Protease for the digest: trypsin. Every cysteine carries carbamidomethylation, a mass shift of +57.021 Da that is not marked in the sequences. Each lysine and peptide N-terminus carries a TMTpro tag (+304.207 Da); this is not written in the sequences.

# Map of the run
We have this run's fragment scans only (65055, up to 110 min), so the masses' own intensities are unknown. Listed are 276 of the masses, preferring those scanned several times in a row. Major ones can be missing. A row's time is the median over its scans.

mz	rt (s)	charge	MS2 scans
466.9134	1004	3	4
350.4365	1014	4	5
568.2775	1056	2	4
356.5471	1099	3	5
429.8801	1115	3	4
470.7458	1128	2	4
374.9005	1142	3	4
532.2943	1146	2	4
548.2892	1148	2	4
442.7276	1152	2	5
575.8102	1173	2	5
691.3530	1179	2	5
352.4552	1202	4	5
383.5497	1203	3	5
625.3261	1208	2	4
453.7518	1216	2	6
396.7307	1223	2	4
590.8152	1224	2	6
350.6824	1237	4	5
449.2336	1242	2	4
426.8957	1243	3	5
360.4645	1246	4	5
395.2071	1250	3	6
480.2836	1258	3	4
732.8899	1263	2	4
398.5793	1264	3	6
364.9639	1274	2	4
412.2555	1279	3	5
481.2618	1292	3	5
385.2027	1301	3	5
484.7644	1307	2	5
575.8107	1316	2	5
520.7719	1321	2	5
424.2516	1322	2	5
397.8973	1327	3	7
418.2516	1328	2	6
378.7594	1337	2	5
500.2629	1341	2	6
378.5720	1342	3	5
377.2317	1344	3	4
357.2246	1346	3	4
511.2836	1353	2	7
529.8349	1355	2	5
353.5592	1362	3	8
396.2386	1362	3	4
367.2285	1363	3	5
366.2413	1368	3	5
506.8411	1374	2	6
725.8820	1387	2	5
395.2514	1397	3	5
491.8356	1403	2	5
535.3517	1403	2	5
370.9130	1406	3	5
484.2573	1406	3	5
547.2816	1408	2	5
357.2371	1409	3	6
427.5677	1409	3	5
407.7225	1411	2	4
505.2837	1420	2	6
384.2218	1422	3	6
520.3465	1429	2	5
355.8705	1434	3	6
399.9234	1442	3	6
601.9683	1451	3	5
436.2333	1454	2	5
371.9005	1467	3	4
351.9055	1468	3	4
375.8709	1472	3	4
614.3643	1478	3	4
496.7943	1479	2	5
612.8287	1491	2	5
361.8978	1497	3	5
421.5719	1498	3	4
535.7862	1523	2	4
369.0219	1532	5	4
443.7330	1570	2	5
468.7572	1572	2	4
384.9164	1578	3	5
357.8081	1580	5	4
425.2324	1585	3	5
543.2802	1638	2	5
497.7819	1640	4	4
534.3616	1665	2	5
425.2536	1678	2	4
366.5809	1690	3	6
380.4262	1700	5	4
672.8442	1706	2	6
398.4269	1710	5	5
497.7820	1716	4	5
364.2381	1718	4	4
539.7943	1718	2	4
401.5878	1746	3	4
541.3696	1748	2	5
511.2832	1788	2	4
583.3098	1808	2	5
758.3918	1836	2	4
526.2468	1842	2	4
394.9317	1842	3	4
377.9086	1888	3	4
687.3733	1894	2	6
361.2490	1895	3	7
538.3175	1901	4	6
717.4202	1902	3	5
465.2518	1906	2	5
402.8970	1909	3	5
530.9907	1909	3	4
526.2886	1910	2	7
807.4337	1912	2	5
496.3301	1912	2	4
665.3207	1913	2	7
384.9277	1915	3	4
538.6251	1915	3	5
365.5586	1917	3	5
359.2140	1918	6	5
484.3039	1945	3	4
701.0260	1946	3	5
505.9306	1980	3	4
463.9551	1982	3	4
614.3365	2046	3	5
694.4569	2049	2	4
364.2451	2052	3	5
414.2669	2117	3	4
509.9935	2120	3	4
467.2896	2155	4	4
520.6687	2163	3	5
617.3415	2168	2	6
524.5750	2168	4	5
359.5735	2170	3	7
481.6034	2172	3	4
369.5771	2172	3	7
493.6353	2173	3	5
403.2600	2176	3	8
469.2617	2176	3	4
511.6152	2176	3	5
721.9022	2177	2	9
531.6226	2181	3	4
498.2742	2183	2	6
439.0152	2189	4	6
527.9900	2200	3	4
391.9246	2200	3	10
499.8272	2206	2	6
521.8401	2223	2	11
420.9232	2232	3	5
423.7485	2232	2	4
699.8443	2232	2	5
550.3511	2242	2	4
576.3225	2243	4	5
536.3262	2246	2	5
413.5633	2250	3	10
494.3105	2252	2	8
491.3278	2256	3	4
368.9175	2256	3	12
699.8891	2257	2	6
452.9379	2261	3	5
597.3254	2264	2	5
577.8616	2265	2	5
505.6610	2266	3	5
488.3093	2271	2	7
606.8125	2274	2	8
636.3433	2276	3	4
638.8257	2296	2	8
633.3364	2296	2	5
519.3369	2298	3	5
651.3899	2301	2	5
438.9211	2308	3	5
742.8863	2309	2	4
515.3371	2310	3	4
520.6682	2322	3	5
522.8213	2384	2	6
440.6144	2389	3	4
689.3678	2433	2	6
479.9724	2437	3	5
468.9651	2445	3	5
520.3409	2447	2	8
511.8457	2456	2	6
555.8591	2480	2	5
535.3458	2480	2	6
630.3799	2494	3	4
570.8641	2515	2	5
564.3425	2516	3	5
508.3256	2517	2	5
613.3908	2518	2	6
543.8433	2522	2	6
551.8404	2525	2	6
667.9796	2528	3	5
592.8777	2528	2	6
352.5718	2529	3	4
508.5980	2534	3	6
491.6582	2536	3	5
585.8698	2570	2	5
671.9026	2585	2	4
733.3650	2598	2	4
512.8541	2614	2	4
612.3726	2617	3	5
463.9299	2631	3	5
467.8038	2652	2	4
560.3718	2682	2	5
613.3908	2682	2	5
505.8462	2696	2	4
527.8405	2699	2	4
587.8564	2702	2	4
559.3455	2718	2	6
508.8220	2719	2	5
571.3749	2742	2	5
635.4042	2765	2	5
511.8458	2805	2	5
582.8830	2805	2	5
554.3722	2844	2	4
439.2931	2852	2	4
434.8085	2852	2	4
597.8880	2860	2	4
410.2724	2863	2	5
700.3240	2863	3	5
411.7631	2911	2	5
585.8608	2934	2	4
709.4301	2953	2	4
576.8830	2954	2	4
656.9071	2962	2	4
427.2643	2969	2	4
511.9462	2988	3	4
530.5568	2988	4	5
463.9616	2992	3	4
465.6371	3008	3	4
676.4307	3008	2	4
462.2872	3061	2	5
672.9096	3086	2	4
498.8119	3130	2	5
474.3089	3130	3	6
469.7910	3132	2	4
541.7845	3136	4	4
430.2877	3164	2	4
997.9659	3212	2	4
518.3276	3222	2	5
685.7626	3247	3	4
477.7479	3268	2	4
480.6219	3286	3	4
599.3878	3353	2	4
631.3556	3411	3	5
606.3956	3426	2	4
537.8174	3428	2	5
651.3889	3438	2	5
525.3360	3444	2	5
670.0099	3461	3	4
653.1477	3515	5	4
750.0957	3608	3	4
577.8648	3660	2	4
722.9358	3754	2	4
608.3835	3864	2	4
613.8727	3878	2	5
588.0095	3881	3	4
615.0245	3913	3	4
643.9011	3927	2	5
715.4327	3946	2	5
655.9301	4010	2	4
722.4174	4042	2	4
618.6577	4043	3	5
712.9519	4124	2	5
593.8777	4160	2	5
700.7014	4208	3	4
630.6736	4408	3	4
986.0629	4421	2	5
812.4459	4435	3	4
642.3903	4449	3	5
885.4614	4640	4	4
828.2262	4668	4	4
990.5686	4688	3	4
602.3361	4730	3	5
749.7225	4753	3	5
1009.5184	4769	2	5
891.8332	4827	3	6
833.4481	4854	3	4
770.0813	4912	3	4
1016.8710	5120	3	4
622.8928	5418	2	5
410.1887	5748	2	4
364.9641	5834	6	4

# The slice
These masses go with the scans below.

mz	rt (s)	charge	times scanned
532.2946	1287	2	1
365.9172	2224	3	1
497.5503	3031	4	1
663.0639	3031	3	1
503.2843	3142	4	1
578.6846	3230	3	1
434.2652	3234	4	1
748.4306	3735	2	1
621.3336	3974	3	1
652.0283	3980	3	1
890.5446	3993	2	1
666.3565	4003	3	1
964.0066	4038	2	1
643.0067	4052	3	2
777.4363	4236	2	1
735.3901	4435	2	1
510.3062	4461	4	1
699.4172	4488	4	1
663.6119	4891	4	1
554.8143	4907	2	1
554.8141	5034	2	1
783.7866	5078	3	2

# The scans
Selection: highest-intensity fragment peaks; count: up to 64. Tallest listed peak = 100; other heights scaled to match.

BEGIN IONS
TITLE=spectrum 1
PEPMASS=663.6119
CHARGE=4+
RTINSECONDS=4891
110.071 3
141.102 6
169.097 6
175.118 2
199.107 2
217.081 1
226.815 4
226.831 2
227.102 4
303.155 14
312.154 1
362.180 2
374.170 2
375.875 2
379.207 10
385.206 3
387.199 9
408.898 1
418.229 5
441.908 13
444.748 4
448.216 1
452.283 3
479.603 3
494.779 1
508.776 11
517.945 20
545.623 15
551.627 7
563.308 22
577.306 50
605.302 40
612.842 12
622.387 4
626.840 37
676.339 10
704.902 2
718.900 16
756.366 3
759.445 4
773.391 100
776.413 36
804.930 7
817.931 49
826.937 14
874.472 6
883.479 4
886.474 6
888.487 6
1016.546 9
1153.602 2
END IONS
What each peak is: y1 (175.118), y3 (379.207), y5 (605.302), y5²⁺ (303.155), y6 (676.339), y7 (773.391), y7²⁺ (387.199), y8 (886.474), b1 (452.283), b3 (622.387), b4 (759.445), b5 (888.487), b5²⁺ (444.748), b6 (1016.546), b6²⁺ (508.776), b7 (1153.602), b7²⁺ (577.306), b7³⁺ (385.206), b8²⁺ (626.840), b8³⁺ (418.229), b9³⁺ (441.908), b10²⁺ (718.900), b10³⁺ (479.603), b11²⁺ (776.413), b11³⁺ (517.945), b12²⁺ (826.937), b12³⁺ (551.627), b13²⁺ (883.479), y3-NH3 (362.180), y7-NH3 (756.366), b12-H2O²⁺ (817.931), b13-H2O²⁺ (874.472), internal-PA-CO (141.102), internal-PA (169.097), internal-PE-CO (199.107), internal-DT (217.081), internal-PE (227.102), internal-PEF (374.170), imm(H) (110.071)
Likeliest peptide: FIGHEQHVALDTLLPAPEFGR
P(correct): 0.99

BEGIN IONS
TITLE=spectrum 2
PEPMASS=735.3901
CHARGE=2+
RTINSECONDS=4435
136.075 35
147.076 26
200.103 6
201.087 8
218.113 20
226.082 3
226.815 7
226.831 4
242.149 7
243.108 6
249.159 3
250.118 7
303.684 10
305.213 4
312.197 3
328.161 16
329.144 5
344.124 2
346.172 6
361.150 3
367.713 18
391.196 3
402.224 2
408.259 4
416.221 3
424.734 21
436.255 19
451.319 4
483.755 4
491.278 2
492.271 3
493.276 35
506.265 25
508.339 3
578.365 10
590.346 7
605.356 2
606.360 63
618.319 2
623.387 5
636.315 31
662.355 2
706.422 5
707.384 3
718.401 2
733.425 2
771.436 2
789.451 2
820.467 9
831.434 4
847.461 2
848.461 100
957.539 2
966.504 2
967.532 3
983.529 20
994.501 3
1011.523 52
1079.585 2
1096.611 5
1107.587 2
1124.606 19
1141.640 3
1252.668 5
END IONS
What each peak is: y1 (147.076), y2 (218.113), y3 (346.172), b1 (436.255), b2 (493.276), b3 (606.360), b5 (848.461), b6 (1011.523), b7 (1124.606), b8 (1252.668), y2-H2O (200.103), y2-NH3 (201.087), y3-H2O (328.161), y3-NH3 (329.144), b5-NH3 (831.434), b6-NH3 (994.501), b7-NH3 (1107.587), a1 (408.259), a3 (578.365), a5 (820.467), a6 (983.529), a7 (1096.611), internal-LQ (242.149), internal-QN (243.108), internal-NYL (391.196), imm(Y) (136.075), whole tag (305.213)
Likeliest peptide: MGLQNYLQAQ
P(correct): 0.99

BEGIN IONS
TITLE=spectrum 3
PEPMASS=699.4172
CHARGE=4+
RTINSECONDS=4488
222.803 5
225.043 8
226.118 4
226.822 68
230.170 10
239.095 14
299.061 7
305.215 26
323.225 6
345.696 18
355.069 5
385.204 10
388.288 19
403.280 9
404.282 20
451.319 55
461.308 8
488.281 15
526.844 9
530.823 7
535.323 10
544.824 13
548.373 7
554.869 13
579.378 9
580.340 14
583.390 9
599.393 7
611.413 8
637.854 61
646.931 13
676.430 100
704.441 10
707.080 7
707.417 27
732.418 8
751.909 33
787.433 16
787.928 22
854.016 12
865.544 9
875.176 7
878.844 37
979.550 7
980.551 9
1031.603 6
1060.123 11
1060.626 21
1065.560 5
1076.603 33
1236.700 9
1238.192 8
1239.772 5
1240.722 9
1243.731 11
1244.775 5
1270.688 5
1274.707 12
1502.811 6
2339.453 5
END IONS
What each peak is: y1 (451.319), y2 (579.378), y3 (676.430), y4²⁺ (554.869), y5²⁺ (611.413), y6²⁺ (646.931), y7²⁺ (704.441), y10²⁺ (854.016), b3²⁺ (345.696), b6²⁺ (488.281), b7²⁺ (544.824), b8²⁺ (580.340), b9 (1274.707), b9²⁺ (637.854), b11 (1502.811), b11²⁺ (751.909), b12²⁺ (787.433), b14²⁺ (1060.123), b14³⁺ (707.080), internal-PQ (226.118), whole tag (305.215), b12²⁺ iso1 (787.928), b14²⁺ iso1 (1060.626)
Likeliest peptide: RNDALTLADIDALKPQK
P(correct): 0.99
Probable second peptide in the scan: IEANPGHPFSISGLSIR/3 at m/z 700.39, with b4 (732.418), y9 (979.550), y10 (1076.603), y12 (1270.688)

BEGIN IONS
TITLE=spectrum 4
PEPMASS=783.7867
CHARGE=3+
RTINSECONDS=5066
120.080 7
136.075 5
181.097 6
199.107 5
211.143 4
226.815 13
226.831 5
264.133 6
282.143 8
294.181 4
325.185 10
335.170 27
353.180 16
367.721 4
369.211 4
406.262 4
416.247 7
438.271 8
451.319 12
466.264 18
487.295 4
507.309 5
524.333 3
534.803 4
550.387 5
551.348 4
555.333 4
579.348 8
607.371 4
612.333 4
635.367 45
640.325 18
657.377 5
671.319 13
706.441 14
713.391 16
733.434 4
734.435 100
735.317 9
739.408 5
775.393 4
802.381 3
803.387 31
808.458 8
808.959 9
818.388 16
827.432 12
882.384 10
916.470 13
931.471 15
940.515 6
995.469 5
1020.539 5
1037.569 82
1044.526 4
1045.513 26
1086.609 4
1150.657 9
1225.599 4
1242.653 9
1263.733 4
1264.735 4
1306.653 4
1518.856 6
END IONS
What each peak is: y4 (487.295), y6 (713.391), y7 (827.432), y8 (940.515), y9 (1037.569), y10 (1150.657), y11 (1263.733), y14 (1518.856), y15²⁺ (808.458), b1 (406.262), b2 (507.309), b3 (635.367), b4 (734.435), b8 (1086.609), y9-NH3 (1020.539), a3 (607.371), a4 (706.441), internal-LP (211.143), internal-PPS-H2O (264.133), internal-PPS (282.143), internal-VPP (294.181), internal-QVP (325.185), internal-PPSA (353.180), internal-PSAL (369.211), internal-LPLN (438.271), internal-PPSAL (466.264), internal-PPSALL (579.348), y15²⁺ iso1 (808.959), y11 iso1 (1264.735)
Likeliest peptide: TTQVPPSALLPLNPEQLAR
P(correct): 0.99
Probable second peptide in the scan: DGYYLEPTILFGQNNM(+15.99)R/3 at m/z 784.39, with b3 (640.325), y6 (735.317), b4 (803.387), y7 (882.384), b5 (916.470), y8 (995.469), b6 (1045.513), y11 (1306.653)

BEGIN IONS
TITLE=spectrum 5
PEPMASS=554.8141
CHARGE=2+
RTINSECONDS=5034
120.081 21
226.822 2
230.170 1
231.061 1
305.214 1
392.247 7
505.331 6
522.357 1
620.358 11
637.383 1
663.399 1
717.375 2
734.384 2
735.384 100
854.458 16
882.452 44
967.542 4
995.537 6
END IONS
What each peak is: no ion series assigned
Likeliest peptide: not identified

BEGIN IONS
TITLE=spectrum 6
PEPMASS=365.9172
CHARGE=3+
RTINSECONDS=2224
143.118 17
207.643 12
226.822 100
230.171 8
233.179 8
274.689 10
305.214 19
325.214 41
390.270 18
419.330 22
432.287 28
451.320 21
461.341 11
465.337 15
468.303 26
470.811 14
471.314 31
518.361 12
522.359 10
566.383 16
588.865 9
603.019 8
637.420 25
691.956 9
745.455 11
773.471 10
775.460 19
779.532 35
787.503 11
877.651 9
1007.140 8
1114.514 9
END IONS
What each peak is: no ion series assigned
Likeliest peptide: none found

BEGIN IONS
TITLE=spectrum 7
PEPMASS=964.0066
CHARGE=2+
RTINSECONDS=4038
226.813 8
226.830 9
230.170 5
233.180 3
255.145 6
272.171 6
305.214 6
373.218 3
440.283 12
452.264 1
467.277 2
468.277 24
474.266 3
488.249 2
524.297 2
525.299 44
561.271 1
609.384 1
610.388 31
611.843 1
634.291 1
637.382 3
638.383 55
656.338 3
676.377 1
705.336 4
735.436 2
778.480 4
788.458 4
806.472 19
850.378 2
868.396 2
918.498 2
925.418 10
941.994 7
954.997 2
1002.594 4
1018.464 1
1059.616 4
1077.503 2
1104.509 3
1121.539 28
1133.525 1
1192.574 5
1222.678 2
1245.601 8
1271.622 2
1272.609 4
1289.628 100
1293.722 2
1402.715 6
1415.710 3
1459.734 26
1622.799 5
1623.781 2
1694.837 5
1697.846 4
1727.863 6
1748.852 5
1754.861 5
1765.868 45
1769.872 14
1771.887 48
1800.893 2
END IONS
What each peak is: y2 (272.171), y3 (373.218), y4 (474.266), y5 (634.291), y6 (705.336), y7 (868.396), y8 (925.418), y10 (1121.539), y10²⁺ (561.271), y11 (1192.574), y12 (1289.628), y13 (1402.715), y14 (1459.734), b1 (468.277), b2 (525.299), b3 (638.383), b4 (735.436), b5 (806.472), b7 (1002.594), b8 (1059.616), b9 (1222.678), b10 (1293.722), y2-NH3 (255.145), y10-NH3 (1104.509), y12-H2O (1271.622), y12-NH3 (1272.609), b5-H2O (788.458), a1 (440.283), a3 (610.388), a5 (778.480), prec-H2O²⁺ (954.997), internal-PVGYA (488.249), whole tag (305.214)
Likeliest peptide: YGLPAPVGYACTTPR
P(correct): 0.99

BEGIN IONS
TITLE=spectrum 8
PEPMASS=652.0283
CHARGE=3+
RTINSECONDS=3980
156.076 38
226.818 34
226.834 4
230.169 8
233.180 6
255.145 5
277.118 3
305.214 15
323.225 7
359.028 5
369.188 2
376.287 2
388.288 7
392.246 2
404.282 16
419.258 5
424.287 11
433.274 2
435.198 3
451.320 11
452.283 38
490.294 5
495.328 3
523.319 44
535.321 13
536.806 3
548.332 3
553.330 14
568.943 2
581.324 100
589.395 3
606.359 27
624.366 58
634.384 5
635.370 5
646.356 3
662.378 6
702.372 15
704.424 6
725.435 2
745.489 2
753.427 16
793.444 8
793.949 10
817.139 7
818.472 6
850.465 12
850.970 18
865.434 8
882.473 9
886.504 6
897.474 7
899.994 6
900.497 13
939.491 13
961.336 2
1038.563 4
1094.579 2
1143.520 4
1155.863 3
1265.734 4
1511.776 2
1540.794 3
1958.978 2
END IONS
What each peak is: y1 (156.076), y2 (255.145), y3 (369.188), y7²⁺ (536.806), b1 (404.282), b2 (535.321), b3 (606.359), b4 (753.427), b5 (882.473), b6 (939.491), b7 (1038.563), b9²⁺ (793.444), b10²⁺ (850.465), b11²⁺ (899.994), a1 (376.287), a4 (725.435), prec-NH3³⁺ (646.356), internal-GVK (589.395), internal-KDN (662.378), internal-GVKD (704.424), whole tag (305.214), b9²⁺ iso1 (793.949), b10²⁺ iso1 (850.970)
Likeliest peptide: VMAFEGVKDNVH
P(correct): 0.99

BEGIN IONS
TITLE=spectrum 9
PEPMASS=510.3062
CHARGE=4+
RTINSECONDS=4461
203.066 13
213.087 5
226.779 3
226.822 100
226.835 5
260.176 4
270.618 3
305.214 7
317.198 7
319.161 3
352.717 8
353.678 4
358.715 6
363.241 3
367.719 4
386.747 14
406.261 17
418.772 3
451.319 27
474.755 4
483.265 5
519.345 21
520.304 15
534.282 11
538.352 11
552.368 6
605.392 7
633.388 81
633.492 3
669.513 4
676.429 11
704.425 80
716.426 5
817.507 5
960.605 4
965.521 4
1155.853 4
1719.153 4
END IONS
What each peak is: y1 (451.319), y2 (552.368), y6 (965.521), y6²⁺ (483.265), b2 (520.304), b3 (633.388), b6 (960.605), y6-NH3²⁺ (474.755), b4-H2O (716.426), a3 (605.392), whole tag (305.214)
Likeliest peptide: SQITIILPDNSTK
P(correct): 0.99

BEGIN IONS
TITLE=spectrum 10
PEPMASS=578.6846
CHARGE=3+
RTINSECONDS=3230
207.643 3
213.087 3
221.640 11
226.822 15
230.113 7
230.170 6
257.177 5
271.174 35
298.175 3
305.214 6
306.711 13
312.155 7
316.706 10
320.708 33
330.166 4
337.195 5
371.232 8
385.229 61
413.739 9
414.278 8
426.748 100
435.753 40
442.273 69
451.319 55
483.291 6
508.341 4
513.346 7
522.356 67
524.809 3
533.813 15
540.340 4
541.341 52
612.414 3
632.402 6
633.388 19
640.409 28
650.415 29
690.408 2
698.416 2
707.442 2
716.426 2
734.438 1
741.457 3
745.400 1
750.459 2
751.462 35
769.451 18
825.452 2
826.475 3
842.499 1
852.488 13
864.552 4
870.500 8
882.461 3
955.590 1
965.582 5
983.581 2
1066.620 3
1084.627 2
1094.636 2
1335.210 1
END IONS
What each peak is: y1 (451.319), y2 (522.356), y3 (650.415), y4 (751.462), y5 (864.552), y7 (1094.636), b1 (442.273), b1²⁺ (221.640), b2 (541.341), b2²⁺ (271.174), b3 (640.409), b3²⁺ (320.708), b4 (769.451), b4²⁺ (385.229), b5 (870.500), b5²⁺ (435.753), b6 (983.581), b7 (1084.627), y3-H2O (632.402), y3-NH3 (633.388), y4-NH3 (734.438), b5-H2O (852.488), b5-H2O²⁺ (426.748), b6-H2O²⁺ (483.291), b7-H2O (1066.620), b7-H2O²⁺ (533.813), a1 (414.278), a2 (513.346), a3 (612.414), a4 (741.457), a5 (842.499), a6 (955.590), internal-TQ (230.113), internal-VET-H2O (312.155), internal-VET (330.166), whole tag (305.214)
Likeliest peptide: HVVETLTQAK
P(correct): 0.99

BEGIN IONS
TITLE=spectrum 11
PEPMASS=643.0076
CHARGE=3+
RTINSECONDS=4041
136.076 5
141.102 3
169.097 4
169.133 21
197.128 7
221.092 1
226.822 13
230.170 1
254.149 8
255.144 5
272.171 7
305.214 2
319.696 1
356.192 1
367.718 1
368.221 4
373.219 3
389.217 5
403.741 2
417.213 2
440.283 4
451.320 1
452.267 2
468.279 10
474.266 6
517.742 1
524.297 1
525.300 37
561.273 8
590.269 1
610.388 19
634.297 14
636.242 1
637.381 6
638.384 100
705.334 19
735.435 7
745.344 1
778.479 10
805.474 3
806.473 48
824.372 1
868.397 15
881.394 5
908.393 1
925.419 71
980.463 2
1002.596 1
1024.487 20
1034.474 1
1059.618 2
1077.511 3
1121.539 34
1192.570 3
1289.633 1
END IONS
Same neutral mass as scan 7, in a different charge state and at about the same time. Shared peaks include that scan's y5, y6, y7, y8, y10, y10²⁺, y11 and y12.
What each peak is: y2 (272.171), y3 (373.219), y4 (474.266), y5 (634.297), y6 (705.334), y7 (868.397), y8 (925.419), y9 (1024.487), y10 (1121.539), y10²⁺ (561.273), y11 (1192.570), y12 (1289.633), b1 (468.279), b2 (525.300), b3 (638.384), b4 (735.435), b5 (806.473), b7 (1002.596), b8 (1059.618), y2-NH3 (255.144), y3-NH3 (356.192), y8-NH3 (908.393), a1 (440.283), a3 (610.388), a5 (778.479), internal-PA-CO (141.102), internal-PA (169.097), internal-PV-CO (169.133), internal-PV (197.128), internal-GY (221.092), internal-PVG (254.149), internal-PVGY (417.213), imm(Y) (136.076), whole tag (305.214)
Likeliest peptide: YGLPAPVGYACTTPR
P(correct): 0.99

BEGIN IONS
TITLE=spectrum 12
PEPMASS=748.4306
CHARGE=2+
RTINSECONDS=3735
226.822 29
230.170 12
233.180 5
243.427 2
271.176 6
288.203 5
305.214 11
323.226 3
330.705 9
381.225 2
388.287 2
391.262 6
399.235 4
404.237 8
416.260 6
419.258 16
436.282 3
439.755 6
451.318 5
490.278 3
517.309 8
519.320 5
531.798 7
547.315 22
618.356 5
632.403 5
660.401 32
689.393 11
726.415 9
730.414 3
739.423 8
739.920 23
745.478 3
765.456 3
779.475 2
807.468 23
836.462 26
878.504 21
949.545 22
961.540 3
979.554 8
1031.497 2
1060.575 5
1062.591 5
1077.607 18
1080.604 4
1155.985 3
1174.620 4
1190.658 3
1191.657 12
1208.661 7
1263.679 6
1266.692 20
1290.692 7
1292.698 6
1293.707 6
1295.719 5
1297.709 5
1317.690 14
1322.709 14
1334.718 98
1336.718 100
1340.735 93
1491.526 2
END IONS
What each peak is: y2 (288.203), y3 (416.260), y4 (517.309), y5 (618.356), y6 (689.393), y7 (836.462), y8 (949.545), y9 (1077.607), b1 (419.258), b2 (547.315), b3 (660.401), b4 (807.468), b5 (878.504), b6 (979.554), b7 (1080.604), b8 (1208.661), y2-NH3 (271.176), y3-NH3 (399.235), y9-NH3 (1060.575), b6-H2O (961.540), b7-H2O (1062.591), b8-H2O (1190.658), a1 (391.262), a2 (519.320), a3 (632.403), a4 (779.475), prec-H2O²⁺ (739.423), prec-NH3²⁺ (739.920), whole tag (305.214)
Likeliest peptide: NQLFATTQIR
P(correct): 0.99

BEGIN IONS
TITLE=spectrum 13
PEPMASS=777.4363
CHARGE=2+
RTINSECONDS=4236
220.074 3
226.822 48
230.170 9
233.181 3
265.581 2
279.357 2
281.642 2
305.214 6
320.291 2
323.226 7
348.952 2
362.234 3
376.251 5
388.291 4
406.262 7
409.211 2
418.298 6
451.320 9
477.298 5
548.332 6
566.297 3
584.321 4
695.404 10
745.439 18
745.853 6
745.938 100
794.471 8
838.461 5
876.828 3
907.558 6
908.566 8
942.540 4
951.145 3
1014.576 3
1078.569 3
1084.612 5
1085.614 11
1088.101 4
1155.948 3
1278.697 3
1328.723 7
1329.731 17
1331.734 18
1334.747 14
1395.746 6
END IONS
What each peak is: b1 (406.262), b2 (477.298), b3 (548.332), b4 (695.404), b5 (794.471), b6 (907.558), y8-CH4SO (942.540), y10-CH4SO (1084.612), y10-NH3²⁺ (566.297), prec-CH4SO²⁺ (745.439), whole tag (305.214)
Likeliest peptide: TAAFVIPVM(+15.99)ER
P(correct): 0.90

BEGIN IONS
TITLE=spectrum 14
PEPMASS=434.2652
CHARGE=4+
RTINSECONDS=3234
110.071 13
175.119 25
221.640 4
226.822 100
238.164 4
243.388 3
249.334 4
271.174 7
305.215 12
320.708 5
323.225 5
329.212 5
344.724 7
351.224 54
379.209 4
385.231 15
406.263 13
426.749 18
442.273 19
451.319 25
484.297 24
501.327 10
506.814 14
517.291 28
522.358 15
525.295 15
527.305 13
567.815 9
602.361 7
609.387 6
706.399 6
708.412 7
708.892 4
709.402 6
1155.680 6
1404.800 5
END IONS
The same neutral mass as scan 10, at another charge and at about the same time. Recurring here: that scan's b1, b1²⁺, b2²⁺, b3²⁺, b4²⁺, y1 and y2.
What each peak is: y1 (451.319), y2 (522.358), b1 (442.273), b1²⁺ (221.640), b2²⁺ (271.174), b3²⁺ (320.708), b4²⁺ (385.231), b5-H2O²⁺ (426.749), imm(H) (110.071), whole tag (305.215)
Likeliest peptide: HVVETLTQAK
P(correct): 0.99

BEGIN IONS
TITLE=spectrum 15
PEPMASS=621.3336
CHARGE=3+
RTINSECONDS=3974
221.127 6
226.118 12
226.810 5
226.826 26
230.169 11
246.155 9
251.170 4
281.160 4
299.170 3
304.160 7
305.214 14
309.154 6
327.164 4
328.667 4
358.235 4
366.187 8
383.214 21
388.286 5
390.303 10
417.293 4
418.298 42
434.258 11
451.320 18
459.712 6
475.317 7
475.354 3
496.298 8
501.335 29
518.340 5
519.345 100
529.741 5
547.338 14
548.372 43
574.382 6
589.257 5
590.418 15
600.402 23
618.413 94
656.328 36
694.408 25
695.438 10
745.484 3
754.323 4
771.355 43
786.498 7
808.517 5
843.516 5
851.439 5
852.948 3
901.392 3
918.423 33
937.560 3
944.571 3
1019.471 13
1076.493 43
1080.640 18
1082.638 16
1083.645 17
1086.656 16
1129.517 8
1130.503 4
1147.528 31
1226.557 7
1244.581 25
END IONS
What each peak is: y2 (246.155), y3 (383.214), y4 (496.298), y5 (656.328), y5²⁺ (328.667), y6 (771.355), y7 (918.423), y7²⁺ (459.712), y8 (1019.471), y9 (1076.493), y10 (1147.528), y11 (1244.581), b1 (418.298), b2 (519.345), b3 (618.413), b5 (786.498), b6 (843.516), b7 (944.571), y3-NH3 (366.187), y6-NH3 (754.323), y7-NH3 (901.392), y9-H2O²⁺ (529.741), y10-H2O (1129.517), y10-NH3 (1130.503), b2-H2O (501.335), b3-H2O (600.402), a1 (390.303), a3 (590.418), internal-PAG (226.118), internal-PAGT (327.164), internal-PAGTFD (589.257), whole tag (305.214)
Likeliest peptide: ITVPAGTFDCIHAR
P(correct): 0.99

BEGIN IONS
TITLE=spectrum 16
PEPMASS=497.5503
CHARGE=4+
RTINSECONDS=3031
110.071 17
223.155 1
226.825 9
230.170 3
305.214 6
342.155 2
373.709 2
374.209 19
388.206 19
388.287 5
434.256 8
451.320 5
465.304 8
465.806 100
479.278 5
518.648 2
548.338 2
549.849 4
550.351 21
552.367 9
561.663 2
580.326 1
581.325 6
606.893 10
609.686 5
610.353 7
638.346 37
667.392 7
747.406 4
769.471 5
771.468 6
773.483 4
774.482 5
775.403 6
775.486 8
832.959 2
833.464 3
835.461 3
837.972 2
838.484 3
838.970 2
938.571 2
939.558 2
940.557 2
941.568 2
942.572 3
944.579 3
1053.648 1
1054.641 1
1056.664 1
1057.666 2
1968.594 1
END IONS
What each peak is: y1 (451.320), y2 (552.367), y3 (667.392), y4²⁺ (550.351), y5²⁺ (606.893), y8³⁺ (518.648), b1 (434.256), b2 (581.325), b3 (638.346), b4 (775.403), b4²⁺ (388.206), b7³⁺ (479.278), a3 (610.353), a4 (747.406), internal-FGH (342.155), internal-KD (548.338), imm(H) (110.071), whole tag (305.214)
Likeliest peptide: EFGHIKDTK
P(correct): 0.99

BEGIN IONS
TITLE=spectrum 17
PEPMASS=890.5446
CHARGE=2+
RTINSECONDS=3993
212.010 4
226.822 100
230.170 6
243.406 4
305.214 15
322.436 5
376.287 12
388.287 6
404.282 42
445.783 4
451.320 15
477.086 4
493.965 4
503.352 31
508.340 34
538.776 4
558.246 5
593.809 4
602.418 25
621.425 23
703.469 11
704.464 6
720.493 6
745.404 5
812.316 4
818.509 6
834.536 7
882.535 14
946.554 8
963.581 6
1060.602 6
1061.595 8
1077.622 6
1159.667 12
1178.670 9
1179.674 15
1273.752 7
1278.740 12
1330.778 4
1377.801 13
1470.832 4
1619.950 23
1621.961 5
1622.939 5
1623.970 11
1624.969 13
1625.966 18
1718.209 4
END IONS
What each peak is: y1 (451.320), y2 (508.340), y3 (621.425), y4 (720.493), y5 (834.536), y6 (963.581), y7 (1077.622), y8 (1178.670), b1 (404.282), b2 (503.352), b3 (602.418), b4 (703.469), b6 (946.554), b7 (1060.602), b8 (1159.667), a1 (376.287), whole tag (305.214)
Likeliest peptide: VVVTNENVLGK
P(correct): 0.99

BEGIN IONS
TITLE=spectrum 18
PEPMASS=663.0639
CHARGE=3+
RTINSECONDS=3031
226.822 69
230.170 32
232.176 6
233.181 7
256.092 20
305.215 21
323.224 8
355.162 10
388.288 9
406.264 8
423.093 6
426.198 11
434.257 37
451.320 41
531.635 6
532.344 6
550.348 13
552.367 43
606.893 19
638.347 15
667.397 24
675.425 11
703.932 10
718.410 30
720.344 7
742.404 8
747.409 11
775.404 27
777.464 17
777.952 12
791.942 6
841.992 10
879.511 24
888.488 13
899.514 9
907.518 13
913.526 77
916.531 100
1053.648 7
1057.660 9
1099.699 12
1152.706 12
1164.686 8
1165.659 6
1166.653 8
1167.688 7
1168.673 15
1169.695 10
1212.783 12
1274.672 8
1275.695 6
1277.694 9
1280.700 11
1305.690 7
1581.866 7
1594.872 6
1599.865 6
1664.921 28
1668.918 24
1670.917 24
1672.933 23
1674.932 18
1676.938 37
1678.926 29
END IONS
Same neutral mass as scan 16, in a different charge state and at about the same time. Shared peaks include scan 16's b1, b3, b4, y1, y2, y3, y4²⁺ and y5²⁺.
What each peak is: y1 (451.320), y2 (552.367), y3 (667.397), y4 (1099.699), y4²⁺ (550.348), y5 (1212.783), y5²⁺ (606.893), y6²⁺ (675.425), y7²⁺ (703.932), y8²⁺ (777.464), b1 (434.257), b3 (638.347), b4 (775.404), b5 (888.488), b7²⁺ (718.410), a1 (406.264), a4 (747.409), whole tag (305.215)
Likeliest peptide: EFGHIKDTK
P(correct): 0.99

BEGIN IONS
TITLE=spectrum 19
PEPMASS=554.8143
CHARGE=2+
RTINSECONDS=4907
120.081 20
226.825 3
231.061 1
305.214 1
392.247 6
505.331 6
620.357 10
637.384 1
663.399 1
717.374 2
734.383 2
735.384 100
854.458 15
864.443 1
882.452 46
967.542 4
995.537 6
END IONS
What each peak is: no ion series assigned
Likeliest peptide: unidentified

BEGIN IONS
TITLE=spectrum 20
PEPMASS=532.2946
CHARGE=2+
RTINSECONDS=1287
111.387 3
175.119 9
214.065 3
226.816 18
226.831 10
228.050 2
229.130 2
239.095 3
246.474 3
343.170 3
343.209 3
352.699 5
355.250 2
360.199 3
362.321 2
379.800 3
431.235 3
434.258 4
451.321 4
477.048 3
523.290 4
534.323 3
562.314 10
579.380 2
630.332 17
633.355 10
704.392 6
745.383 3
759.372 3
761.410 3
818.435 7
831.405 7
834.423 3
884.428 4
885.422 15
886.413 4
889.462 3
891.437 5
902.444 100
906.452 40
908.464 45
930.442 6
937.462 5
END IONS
What each peak is: y1 (175.119), y4 (360.199), y5 (431.235), y8 (630.332), b1 (434.258), b3 (562.314), b4 (633.355), b5 (704.392), b6 (761.410), b7 (818.435), b8 (889.462), y2-NH3 (229.130), y4-NH3 (343.170), a3 (534.323), prec-H2O²⁺ (523.290)
Likeliest peptide: EGAAAGGAR
P(correct): 0.99

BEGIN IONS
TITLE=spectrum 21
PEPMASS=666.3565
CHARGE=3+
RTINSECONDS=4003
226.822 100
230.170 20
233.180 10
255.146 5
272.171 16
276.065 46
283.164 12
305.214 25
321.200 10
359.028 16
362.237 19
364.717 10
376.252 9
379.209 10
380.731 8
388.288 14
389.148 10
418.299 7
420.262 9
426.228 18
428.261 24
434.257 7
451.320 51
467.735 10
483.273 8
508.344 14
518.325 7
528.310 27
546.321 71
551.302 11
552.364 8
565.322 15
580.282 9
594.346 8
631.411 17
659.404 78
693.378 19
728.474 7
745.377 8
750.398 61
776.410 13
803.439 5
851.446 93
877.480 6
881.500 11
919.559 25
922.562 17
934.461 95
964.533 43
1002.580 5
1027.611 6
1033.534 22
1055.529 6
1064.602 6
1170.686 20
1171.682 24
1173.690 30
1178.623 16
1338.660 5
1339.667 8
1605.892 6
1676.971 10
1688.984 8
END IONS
What each peak is: y2 (272.171), y4 (428.261), y5 (565.322), y5²⁺ (283.164), y7 (693.378), y8 (750.398), y9 (851.446), y9²⁺ (426.228), y10 (964.533), y12 (1178.623), y13 (1338.660), b1 (362.237), b3 (546.321), b4 (659.404), b6 (934.461), b7 (1033.534), y2-NH3 (255.146), b3-H2O (528.310), a3 (518.325), a4 (631.411), internal-CD (276.065), internal-ICD (389.148), whole tag (305.214), y13 iso1 (1339.667)
Likeliest peptide: GPSICDVLTGGAHGVPR
P(correct): 0.99

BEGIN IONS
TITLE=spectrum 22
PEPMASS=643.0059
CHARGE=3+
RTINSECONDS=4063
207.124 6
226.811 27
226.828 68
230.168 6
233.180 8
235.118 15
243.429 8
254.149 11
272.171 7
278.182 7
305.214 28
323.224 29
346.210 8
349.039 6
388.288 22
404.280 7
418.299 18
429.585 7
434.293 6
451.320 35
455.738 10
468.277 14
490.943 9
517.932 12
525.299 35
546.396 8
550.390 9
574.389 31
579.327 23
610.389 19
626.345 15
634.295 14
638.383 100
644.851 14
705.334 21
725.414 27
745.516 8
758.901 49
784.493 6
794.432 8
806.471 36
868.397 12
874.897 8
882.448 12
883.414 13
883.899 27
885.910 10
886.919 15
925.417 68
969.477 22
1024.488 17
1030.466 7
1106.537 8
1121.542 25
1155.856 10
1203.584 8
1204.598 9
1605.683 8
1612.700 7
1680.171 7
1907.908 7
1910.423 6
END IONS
Same neutral mass as scan 7, at another charge and at about the same time. Recurring here: that scan's b3, b5, y2, y5, y6, y7, y8 and y10.
What each peak is: y2 (272.171), y5 (634.295), y6 (705.334), y7 (868.397), y8 (925.417), y9 (1024.488), y10 (1121.542), b1 (468.277), b2 (525.299), b3 (638.383), b5 (806.471), a3 (610.389), internal-PVG (254.149), whole tag (305.214)
Likeliest peptide: YGLPAPVGYACTTPR
P(correct): 0.99

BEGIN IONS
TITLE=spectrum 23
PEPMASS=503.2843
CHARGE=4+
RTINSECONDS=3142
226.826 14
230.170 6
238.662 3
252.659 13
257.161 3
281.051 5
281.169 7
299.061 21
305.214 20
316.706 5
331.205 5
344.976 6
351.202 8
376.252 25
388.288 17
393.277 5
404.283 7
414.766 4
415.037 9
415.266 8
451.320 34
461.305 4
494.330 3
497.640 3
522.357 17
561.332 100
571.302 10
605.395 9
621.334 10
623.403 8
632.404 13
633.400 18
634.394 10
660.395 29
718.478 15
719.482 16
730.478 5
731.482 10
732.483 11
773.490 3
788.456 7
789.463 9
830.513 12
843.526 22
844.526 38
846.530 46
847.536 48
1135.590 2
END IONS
What each peak is: no ion series assigned
Likeliest peptide: unidentified

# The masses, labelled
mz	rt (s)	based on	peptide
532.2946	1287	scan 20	EGAAAGGAR
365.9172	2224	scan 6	unassigned
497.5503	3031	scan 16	EFGHIKDTK
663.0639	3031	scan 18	EFGHIKDTK
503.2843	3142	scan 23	unassigned
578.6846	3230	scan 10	HVVETLTQAK
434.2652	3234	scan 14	HVVETLTQAK
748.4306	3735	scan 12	NQLFATTQIR
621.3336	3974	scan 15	ITVPAGTFDCIHAR
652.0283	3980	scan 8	VMAFEGVKDNVH
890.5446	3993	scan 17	VVVTNENVLGK
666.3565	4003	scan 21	GPSICDVLTGGAHGVPR
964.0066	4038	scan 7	YGLPAPVGYACTTPR
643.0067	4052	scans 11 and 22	YGLPAPVGYACTTPR
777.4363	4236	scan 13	TAAFVIPVM(+15.99)ER
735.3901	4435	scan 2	MGLQNYLQAQ
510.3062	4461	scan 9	SQITIILPDNSTK
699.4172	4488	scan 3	RNDALTLADIDALKPQK
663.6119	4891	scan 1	FIGHEQHVALDTLLPAPEFGR
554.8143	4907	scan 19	unassigned
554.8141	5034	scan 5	unassigned
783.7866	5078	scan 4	TTQVPPSALLPLNPEQLAR